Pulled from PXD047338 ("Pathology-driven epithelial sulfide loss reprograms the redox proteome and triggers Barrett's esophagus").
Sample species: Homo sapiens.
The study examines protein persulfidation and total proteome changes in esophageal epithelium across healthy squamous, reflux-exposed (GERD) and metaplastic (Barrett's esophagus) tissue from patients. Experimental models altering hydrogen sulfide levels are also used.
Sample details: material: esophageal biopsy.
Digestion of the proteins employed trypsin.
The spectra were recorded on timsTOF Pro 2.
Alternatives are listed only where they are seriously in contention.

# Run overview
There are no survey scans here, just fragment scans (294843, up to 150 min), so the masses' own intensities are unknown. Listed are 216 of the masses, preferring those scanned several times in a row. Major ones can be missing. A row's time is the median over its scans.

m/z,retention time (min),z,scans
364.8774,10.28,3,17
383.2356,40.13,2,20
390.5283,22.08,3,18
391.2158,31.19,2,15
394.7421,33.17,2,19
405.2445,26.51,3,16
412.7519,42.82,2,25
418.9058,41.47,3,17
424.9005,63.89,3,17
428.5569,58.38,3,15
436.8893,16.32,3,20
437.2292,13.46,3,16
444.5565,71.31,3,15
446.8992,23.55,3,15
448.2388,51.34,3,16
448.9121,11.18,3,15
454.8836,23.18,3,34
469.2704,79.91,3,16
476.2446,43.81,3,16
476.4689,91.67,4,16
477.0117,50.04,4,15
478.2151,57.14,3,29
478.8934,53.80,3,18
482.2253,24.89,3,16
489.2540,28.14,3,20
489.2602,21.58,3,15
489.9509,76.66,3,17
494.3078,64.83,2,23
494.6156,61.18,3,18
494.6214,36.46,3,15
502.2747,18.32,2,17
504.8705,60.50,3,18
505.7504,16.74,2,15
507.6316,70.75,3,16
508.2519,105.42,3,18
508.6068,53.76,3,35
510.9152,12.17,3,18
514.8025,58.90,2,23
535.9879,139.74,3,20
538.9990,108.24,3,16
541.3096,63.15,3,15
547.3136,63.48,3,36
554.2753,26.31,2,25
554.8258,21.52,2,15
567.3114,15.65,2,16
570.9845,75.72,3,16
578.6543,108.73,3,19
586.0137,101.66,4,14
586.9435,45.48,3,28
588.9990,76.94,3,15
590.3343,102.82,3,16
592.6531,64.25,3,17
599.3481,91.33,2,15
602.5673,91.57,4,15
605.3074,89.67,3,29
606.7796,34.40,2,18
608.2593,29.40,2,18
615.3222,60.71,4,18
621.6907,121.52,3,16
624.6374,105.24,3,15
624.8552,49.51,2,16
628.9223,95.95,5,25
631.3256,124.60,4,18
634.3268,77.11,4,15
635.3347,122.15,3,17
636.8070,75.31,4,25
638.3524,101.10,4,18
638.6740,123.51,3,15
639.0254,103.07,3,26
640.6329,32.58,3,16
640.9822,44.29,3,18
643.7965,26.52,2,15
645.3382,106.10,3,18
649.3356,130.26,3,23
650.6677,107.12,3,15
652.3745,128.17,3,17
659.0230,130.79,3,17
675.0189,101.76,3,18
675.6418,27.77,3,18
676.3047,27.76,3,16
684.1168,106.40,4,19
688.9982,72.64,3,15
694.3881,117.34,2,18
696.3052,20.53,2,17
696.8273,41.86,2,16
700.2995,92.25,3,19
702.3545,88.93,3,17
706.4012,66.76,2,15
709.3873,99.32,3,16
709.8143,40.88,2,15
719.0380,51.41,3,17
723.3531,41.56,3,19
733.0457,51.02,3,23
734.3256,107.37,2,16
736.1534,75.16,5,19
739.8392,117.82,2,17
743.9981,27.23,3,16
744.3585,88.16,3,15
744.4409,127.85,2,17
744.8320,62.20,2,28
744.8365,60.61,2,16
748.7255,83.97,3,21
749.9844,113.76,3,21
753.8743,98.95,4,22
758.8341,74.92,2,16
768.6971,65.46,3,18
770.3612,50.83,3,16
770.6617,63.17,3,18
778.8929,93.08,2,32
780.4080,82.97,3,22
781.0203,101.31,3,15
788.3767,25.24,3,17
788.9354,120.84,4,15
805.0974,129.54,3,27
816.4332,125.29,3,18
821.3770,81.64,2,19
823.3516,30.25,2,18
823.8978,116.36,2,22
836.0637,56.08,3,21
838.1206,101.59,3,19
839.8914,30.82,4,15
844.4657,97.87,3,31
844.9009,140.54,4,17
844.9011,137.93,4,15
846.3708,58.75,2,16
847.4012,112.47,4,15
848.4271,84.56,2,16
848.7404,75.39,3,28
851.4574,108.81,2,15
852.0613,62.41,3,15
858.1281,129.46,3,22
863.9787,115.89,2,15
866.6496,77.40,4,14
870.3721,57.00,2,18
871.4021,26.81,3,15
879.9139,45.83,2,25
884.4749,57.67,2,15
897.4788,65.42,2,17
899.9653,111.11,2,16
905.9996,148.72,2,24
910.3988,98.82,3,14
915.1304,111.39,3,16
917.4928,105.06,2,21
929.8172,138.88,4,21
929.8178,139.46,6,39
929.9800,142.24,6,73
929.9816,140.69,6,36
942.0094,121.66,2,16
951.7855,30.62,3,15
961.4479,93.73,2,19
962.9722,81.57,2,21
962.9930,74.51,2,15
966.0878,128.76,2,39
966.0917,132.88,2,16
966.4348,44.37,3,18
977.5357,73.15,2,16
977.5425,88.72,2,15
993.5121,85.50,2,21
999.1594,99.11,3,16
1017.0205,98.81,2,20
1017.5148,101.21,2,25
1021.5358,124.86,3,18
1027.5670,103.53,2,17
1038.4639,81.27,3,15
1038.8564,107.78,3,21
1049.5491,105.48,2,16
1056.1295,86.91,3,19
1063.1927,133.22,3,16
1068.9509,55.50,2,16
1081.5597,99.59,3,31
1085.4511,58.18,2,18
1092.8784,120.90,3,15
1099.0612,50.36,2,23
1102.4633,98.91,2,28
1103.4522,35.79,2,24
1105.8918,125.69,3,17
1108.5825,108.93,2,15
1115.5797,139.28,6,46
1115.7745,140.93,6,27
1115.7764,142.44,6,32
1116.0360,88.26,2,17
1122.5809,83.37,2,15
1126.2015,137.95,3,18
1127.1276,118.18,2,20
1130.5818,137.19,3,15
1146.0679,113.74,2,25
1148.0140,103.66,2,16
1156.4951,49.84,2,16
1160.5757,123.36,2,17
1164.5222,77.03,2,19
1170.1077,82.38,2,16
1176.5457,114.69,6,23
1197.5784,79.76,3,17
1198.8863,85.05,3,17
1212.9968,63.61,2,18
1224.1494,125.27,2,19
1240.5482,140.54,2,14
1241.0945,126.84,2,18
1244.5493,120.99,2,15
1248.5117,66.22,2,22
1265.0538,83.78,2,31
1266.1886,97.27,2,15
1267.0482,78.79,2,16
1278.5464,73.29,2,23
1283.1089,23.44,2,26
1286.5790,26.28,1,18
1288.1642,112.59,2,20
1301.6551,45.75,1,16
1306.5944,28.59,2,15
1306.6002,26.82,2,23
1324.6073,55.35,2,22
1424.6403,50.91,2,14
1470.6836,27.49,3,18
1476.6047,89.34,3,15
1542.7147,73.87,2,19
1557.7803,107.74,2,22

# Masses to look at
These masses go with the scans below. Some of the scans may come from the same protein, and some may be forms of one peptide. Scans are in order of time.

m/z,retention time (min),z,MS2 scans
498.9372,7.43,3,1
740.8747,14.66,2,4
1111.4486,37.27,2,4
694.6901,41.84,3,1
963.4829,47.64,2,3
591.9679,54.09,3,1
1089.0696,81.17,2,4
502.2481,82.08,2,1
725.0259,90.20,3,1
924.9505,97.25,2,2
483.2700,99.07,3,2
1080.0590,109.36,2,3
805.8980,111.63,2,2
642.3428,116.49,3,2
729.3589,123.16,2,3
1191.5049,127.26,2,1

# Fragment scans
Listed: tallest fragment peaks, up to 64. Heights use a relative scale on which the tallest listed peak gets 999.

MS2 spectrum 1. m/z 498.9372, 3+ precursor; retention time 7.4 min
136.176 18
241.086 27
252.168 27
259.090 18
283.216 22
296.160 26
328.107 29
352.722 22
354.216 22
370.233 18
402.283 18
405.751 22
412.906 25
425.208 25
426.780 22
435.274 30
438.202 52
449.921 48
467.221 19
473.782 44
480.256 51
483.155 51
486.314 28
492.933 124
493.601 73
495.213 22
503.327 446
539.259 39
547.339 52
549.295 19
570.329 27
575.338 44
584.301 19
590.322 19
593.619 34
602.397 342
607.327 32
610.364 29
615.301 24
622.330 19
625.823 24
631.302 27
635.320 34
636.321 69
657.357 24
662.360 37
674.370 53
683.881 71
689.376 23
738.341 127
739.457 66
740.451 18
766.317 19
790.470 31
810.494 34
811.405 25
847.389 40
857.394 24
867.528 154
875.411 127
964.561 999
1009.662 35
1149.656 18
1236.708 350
Annotated peaks: 402.283 is y3; 503.327 is y4; 252.168 is y4++; 602.397 is y5; 739.457 is y6; 370.233 is y6++; 810.494 is y7; 405.751 is y7++; 867.528 is y8; 964.561 is y9; 575.338 is y11++; 1236.708 is y12; 259.090 is b2; 473.782 is y9-H2O++; 674.370 is y13-H2O++; 241.086 is b2-H2O; 738.341 is b8-H2O; 875.411 is b9-H2O; 438.202 is b9-H2O++; 492.933 is p-H2O+++; 354.216 is internal-KPGA
Match: EESGKPGAHVTVK[+27.9949]K (85%)

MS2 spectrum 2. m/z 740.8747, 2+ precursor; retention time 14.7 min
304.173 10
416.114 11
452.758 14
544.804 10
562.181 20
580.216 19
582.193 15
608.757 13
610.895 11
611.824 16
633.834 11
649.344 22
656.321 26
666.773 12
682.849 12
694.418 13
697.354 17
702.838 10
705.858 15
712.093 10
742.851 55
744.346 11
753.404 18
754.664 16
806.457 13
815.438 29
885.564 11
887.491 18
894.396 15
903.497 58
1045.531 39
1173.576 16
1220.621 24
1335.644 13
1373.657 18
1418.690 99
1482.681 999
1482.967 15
Annotated peaks: 815.438 is y7; 1173.576 is y11
Match: AVHEAASPSQTVQR (60%)

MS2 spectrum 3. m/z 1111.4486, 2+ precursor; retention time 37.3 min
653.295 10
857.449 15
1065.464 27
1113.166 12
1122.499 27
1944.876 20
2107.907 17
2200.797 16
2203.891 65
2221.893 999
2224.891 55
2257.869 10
Annotated peaks: 653.295 is y7; 1065.464 is y13; 1122.499 is y14; 2221.893 is p
Match: NM[+31.9898]GGPYGGGNYGPGGSGGSGGYGGR (35%)

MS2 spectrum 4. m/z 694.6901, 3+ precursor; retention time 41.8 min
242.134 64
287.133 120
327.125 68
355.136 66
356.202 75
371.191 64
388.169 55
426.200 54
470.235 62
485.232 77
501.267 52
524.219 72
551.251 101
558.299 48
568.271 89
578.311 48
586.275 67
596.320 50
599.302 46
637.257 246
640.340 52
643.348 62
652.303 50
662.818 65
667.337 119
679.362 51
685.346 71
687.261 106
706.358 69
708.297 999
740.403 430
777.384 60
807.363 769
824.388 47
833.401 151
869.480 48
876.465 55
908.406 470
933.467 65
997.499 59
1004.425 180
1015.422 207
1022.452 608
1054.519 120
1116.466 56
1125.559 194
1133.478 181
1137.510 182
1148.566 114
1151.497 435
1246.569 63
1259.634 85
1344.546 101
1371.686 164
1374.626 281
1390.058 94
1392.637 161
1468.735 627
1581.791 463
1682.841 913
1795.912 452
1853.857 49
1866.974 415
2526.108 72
Annotated peaks: 643.348 is y6; 740.403 is y7; 997.499 is y9; 1054.519 is y10; 1125.559 is y11; 706.358 is y14++; 1581.791 is y16; 1682.841 is y17; 1795.912 is y18; 1866.974 is y19; 287.133 is b3; 501.267 is b5; 833.401 is y17-NH3++
Match: TNAITLGSAQAGQEPGPGEKR (99%)

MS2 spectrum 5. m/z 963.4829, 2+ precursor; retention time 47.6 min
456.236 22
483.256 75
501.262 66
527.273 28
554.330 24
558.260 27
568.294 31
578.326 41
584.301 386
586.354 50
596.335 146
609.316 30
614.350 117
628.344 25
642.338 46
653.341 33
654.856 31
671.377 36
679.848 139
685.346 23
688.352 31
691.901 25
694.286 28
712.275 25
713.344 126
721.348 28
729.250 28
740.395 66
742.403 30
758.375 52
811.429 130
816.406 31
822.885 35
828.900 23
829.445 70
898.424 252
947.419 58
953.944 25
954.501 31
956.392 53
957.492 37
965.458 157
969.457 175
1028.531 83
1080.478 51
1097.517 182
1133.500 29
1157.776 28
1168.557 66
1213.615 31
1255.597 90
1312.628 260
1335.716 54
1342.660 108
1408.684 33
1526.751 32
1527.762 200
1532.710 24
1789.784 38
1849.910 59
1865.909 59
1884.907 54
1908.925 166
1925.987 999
Compared with scan 4, the neutral mass is about 156.10 Da lighter. Recurring here: scan 4's b5. Moved by the same mass: that scan's y7 to 584.301 (y6 here), y10 to 898.424 (y9 here), y11 to 969.457 (y10 here), y17 to 1526.751 (y16 here).
Annotated peaks: 584.301 is y6; 713.344 is y7; 898.424 is y9; 969.457 is y10; 1097.517 is y11; 1168.557 is y12; 1255.597 is y13; 1312.628 is y14; 1526.751 is y16; 501.262 is b5; 614.350 is b6; 671.377 is b7; 829.445 is b9; 957.492 is b10; 1028.531 is b11; 1213.615 is b13; 1342.660 is b14; 1080.478 is y11-NH3; 1408.684 is y15-NH3; 483.256 is b5-H2O; 596.335 is b6-H2O; 740.395 is b8-H2O; 811.429 is b9-H2O; 586.354 is a6
Match: TNAITLGSAQAGQEPGPGEK (99%)

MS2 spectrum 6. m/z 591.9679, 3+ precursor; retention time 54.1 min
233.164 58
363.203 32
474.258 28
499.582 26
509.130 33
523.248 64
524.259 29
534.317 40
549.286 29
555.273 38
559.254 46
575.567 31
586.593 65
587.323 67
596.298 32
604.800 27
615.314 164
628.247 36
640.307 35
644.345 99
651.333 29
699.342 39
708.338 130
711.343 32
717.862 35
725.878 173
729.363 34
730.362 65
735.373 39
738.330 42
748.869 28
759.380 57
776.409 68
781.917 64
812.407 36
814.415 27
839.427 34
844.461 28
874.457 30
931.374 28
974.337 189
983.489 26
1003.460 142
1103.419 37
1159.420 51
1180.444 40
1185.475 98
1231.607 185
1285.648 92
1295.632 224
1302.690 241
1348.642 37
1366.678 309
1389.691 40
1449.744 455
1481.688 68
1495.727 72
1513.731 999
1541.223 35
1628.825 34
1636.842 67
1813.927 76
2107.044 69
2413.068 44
Annotated peaks: 555.273 is y9++; 604.800 is y10++; 1295.632 is y11; 1366.678 is y12; 1513.731 is y13; 812.407 is b7; 596.298 is y10-NH3++; 1348.642 is y12-H2O; 1449.744 is y13-CH4SO; 1495.727 is y13-H2O; 748.869 is y13-NH3++; 233.164 is a2
Match: FLFASVM[+15.9949]ADKDTTRR (90%)

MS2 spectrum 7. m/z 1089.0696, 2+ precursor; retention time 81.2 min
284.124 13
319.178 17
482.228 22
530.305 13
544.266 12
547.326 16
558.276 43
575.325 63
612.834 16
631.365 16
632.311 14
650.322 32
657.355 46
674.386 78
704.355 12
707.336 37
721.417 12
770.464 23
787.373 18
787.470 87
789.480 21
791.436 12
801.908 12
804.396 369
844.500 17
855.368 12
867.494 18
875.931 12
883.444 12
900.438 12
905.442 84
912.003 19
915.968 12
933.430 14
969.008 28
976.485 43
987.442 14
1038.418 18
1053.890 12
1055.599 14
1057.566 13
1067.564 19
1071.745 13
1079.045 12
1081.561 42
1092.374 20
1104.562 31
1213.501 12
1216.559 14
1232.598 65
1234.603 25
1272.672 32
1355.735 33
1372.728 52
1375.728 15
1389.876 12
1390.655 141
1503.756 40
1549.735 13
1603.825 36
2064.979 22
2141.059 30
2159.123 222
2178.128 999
Annotated peaks: 319.178 is y3; 482.228 is y4; 650.322 is y6; 707.336 is y7; 804.396 is y8; 905.442 is y9; 976.485 is y10; 1104.562 is y11; 1232.598 is y12; 1390.655 is y14; 1503.756 is y15; 801.908 is y16++; 883.444 is y17++; 575.325 is b5; 674.386 is b6; 787.470 is b7; 844.500 is b8; 1272.672 is b12; 632.311 is y6-H2O; 787.373 is y8-NH3; 544.266 is y11-NH3++; 657.355 is b6-NH3; 1055.599 is b10-H2O; 1355.735 is b13-H2O; 547.326 is a5
Match: QIIGYVIGTQQATPGPAYSGR (99%)

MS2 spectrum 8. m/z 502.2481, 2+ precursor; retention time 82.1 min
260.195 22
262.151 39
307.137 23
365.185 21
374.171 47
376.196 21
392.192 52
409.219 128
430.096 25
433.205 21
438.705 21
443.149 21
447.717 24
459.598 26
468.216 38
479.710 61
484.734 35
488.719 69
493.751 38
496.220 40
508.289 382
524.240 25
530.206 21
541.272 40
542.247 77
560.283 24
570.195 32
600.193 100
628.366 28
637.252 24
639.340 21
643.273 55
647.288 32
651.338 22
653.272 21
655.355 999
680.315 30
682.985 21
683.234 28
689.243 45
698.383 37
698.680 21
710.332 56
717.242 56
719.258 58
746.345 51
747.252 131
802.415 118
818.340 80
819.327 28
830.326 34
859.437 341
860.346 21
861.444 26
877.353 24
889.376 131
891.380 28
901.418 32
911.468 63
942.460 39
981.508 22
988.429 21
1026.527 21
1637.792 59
Annotated peaks: 262.151 is y2; 409.219 is y3; 508.289 is y4; 655.355 is y5; 802.415 is y6; 859.437 is y7; 496.220 is b5; 392.192 is y3-NH3
Match: GSGFFVFSR (99%)

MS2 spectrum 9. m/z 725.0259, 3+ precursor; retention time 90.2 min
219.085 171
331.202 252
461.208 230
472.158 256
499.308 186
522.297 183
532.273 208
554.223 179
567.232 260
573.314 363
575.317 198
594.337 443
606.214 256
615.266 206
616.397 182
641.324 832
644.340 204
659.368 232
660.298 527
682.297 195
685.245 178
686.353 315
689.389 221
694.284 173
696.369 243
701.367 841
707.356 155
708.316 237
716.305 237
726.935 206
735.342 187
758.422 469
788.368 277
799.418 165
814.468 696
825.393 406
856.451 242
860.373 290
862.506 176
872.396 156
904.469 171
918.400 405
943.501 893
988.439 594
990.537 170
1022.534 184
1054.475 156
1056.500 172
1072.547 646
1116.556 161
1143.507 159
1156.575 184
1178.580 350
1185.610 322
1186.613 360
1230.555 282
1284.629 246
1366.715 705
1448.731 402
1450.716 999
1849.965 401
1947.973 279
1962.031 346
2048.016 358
Annotated peaks: 331.202 is y3; 573.314 is y5; 814.468 is y7; 943.501 is y8; 1072.547 is y9; 461.208 is b4; 660.298 is b6; 788.368 is b7; 988.439 is b9; 1230.555 is b11
Match: AM[+15.9949]LEAQQEALEELQLESPK (99%)

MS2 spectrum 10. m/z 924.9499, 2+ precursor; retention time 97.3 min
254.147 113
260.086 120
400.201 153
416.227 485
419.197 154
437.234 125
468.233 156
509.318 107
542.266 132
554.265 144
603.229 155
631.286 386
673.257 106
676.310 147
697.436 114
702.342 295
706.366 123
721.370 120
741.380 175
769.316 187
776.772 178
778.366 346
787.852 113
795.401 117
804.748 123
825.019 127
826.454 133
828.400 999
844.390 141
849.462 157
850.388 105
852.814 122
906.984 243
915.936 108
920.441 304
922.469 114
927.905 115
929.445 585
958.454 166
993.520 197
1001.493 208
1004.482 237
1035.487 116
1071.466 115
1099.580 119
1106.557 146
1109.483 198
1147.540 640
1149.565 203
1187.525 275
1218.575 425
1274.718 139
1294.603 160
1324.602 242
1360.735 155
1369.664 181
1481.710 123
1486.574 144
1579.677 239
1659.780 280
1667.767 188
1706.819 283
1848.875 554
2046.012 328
Annotated peaks: 416.227 is y4; 828.400 is y7; 929.445 is y8; 1147.540 is y10; 1218.575 is y11; 1706.819 is y15; 702.342 is b7; 920.441 is b9; 915.936 is p-H2O++; 1848.875 is p
Match: AAPEVYAFATPEWPGSR (90%)

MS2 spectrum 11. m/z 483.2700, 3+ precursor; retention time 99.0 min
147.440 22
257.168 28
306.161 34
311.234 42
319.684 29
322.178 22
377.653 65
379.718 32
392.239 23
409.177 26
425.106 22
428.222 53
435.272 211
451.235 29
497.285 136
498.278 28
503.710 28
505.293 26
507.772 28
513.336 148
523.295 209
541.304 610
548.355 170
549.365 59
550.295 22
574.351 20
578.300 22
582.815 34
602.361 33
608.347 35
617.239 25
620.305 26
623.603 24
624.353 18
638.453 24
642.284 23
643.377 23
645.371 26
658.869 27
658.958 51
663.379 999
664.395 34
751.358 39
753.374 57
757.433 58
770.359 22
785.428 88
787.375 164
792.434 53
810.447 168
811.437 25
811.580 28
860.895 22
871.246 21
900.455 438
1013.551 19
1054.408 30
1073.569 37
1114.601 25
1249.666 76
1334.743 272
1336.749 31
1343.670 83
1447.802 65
Annotated peaks: 435.272 is y3; 548.355 is y4; 663.379 is y5; 810.447 is y6; 624.353 is y10++; 1334.743 is y11; 541.304 is b5; 319.684 is b6++; 785.428 is b7; 900.455 is b8; 1013.551 is b9; 645.371 is y5-H2O; 792.434 is y6-H2O; 1073.569 is y9-H2O; 658.869 is y11-H2O++; 523.295 is b5-H2O; 498.278 is b9-H2O++; 757.433 is a7; 1447.802 is p; 428.222 is internal-SRPS; 620.305 is internal-PFDLF
Match: LSRPSPFDLFIR (99%)

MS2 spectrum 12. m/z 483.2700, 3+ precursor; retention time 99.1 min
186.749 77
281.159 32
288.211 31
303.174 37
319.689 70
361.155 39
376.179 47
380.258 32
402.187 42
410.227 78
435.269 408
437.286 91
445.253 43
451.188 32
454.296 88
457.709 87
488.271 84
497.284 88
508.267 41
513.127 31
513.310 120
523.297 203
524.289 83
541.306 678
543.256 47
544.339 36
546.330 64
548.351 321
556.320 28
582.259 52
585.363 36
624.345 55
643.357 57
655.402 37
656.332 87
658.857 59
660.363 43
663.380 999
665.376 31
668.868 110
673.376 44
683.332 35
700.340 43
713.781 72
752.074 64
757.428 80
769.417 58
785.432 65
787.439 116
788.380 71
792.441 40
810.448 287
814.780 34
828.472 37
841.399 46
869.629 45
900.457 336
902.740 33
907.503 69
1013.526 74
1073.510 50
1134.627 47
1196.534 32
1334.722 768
Same precursor as scan 11 and at about the same time. Shared peaks include scan 11's b7, b8, y3, y4, y5, y6, y10++ and y11.
Annotated peaks: 435.269 is y3; 548.351 is y4; 663.380 is y5; 810.448 is y6; 907.503 is y7; 624.345 is y10++; 1334.722 is y11; 541.306 is b5; 319.689 is b6++; 785.432 is b7; 900.457 is b8; 1013.526 is b9; 792.441 is y6-H2O; 445.253 is y7-H2O++; 658.857 is y11-H2O++; 523.297 is b5-H2O; 524.289 is b5-NH3; 513.310 is a5; 757.428 is a7
Match: LSRPSPFDLFIR (99%)

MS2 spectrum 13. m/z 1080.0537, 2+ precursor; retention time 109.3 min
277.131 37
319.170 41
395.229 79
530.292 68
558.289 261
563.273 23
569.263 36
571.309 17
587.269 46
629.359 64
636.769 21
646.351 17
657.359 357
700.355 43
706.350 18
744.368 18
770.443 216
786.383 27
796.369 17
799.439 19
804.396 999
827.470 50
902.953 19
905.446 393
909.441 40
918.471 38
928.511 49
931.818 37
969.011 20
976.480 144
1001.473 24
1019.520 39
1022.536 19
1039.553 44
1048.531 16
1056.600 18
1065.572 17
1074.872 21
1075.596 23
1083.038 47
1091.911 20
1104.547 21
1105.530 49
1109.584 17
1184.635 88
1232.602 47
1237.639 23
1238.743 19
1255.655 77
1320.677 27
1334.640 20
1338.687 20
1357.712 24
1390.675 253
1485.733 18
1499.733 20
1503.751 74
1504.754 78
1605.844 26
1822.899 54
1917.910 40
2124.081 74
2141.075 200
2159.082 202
Annotated peaks: none
Match: unknown

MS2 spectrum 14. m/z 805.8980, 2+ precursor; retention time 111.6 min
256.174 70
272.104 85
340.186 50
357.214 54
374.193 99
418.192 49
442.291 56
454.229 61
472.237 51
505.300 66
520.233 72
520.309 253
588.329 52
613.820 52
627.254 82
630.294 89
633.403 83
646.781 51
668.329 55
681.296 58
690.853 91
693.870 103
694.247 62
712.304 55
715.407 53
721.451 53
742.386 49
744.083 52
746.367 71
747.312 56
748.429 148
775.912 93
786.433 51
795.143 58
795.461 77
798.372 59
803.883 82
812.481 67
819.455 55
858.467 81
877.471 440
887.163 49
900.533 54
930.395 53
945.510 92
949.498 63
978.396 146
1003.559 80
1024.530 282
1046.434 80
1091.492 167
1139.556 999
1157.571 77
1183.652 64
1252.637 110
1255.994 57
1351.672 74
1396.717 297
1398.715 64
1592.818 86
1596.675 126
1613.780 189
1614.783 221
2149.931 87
Annotated peaks: 520.309 is y4; 633.403 is y5; 748.429 is y6; 877.471 is y7; 1024.530 is y8; 1139.556 is y9; 1252.637 is y10; 1396.717 is y12; 472.237 is b5; 978.396 is b9; 1091.492 is b10; 454.229 is b5-H2O; 357.214 is internal-VGSL
Match: DVGSLDFEDLPLYK (99%)

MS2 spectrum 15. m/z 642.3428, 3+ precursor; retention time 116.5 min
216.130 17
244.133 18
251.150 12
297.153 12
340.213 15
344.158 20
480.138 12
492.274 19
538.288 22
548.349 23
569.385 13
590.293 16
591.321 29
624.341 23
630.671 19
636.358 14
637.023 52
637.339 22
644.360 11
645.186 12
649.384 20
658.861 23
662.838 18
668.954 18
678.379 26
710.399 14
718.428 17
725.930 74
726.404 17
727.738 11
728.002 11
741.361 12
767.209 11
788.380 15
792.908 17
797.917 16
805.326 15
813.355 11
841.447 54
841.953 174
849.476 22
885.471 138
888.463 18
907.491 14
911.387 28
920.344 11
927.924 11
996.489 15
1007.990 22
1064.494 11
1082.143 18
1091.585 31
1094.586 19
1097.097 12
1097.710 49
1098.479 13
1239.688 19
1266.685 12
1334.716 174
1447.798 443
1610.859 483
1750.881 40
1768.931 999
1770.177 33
Against scan 11, the neutral mass is about 477.22 Da heavier. Shared peaks include scan 11's y4, y10++ and y11.
Annotated peaks: 548.349 is y4; 907.491 is y7; 1091.585 is y9; 624.341 is y10++; 1334.716 is y11; 1447.798 is y12; 1610.859 is y13; 841.447 is y14++; 1768.931 is y15; 244.133 is b3; 591.321 is b6; 1750.881 is b16; 658.861 is y11-H2O++; 297.153 is b4-H2O; 216.130 is a3
Match: GVSAYLSRPSPFDLFIR (99%)

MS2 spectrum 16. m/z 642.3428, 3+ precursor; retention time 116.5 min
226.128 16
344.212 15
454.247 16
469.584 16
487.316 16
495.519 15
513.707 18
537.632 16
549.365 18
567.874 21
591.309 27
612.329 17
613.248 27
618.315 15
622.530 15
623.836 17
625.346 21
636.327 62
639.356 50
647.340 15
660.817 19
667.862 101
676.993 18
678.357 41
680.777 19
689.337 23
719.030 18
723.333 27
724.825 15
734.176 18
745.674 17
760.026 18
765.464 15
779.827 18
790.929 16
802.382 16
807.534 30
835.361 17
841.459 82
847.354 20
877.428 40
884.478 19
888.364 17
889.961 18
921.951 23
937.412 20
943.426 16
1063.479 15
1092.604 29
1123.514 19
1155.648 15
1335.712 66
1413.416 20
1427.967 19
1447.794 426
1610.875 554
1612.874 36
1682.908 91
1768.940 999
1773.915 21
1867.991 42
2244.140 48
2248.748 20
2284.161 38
Same precursor as scan 15 and at about the same time. The peaks in common include scan 15's b6, y12, y13, y14++ and y15.
Annotated peaks: 454.247 is y7++; 667.862 is y11++; 1447.794 is y12; 1610.875 is y13; 841.459 is y14++; 1768.940 is y15; 1867.991 is y16; 591.309 is b6; 678.357 is b7; 689.337 is b13++
Match: GVSAYLSRPSPFDLFIR (98%)

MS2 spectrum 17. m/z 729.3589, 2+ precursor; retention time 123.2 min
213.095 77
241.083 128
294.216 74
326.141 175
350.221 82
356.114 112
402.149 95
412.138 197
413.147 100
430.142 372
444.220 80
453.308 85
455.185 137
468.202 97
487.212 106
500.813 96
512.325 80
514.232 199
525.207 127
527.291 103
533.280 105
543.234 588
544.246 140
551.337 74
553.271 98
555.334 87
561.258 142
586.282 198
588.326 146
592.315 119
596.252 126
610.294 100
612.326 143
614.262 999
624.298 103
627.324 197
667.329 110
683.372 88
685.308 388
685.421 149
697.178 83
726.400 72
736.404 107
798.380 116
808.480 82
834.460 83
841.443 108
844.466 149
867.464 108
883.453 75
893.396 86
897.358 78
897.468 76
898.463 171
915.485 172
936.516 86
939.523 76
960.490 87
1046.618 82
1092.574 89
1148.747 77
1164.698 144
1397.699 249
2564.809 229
Annotated peaks: none
Match: no peptide assigned

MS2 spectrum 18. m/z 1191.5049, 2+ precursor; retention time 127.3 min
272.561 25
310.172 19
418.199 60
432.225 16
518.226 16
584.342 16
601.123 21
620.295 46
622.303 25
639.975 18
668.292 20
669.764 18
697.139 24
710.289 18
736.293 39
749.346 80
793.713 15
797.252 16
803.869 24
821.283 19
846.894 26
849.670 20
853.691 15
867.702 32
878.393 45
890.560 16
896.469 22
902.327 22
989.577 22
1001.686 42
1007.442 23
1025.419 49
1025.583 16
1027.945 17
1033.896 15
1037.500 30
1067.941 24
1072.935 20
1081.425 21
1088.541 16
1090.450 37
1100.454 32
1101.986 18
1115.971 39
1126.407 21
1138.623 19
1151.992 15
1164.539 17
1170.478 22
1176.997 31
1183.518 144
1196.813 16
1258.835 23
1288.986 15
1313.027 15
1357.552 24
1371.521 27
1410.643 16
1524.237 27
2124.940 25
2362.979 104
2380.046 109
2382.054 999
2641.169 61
Annotated peaks: none
Match: not identified

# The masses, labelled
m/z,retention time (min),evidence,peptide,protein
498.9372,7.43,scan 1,EESGKPGAHVTVK[+27.9949]K,HNRNPA2B1
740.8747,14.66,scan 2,AVHEAASPSQTVQR (uncertain),"Immunoglobulin epsilon heavy chain (P0DOX4) (or a close relative), if the peptide is right"
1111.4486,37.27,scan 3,NM[+31.9898]GGPYGGGNYGPGGSGGSGGYGGR (only a guess),"HNRNPA2B1, if the peptide is right"
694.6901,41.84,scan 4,TNAITLGSAQAGQEPGPGEKR,RAB25
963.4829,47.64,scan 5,TNAITLGSAQAGQEPGPGEK,RAB25
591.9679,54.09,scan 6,FLFASVM[+15.9949]ADKDTTRR,SORT1
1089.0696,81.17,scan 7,QIIGYVIGTQQATPGPAYSGR,CEACAM5
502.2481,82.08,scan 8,GSGFFVFSR,Immunoglobulin epsilon heavy chain (P0DOX4) (or a close relative)
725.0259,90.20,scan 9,AM[+15.9949]LEAQQEALEELQLESPK,MRPL40
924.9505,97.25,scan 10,AAPEVYAFATPEWPGSR,Immunoglobulin epsilon heavy chain (P0DOX4) (or a close relative)
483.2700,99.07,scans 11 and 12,LSRPSPFDLFIR,Immunoglobulin epsilon heavy chain (P0DOX4) (or a close relative)
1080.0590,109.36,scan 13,unassigned,-
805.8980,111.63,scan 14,DVGSLDFEDLPLYK,GDPD3
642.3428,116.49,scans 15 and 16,GVSAYLSRPSPFDLFIR,Immunoglobulin epsilon heavy chain (P0DOX4) (or a close relative)
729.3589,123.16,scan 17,unassigned,-
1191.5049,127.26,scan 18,unassigned,-

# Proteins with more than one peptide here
- Scans 4 and 5: 2 peptides of Ras-related protein Rab-25 (RAB25, P57735). These scans cover residues 187-207 of its 213 residues.
- Scans 8, 10, 11, 12, 15 and 16: 4 peptides of Immunoglobulin epsilon heavy chain (P0DOX4). These scans cover residues 335-351, 441-457 and 500-508 of its 547 residues. Each could also come from a close relative. Scan 2 may belong here too.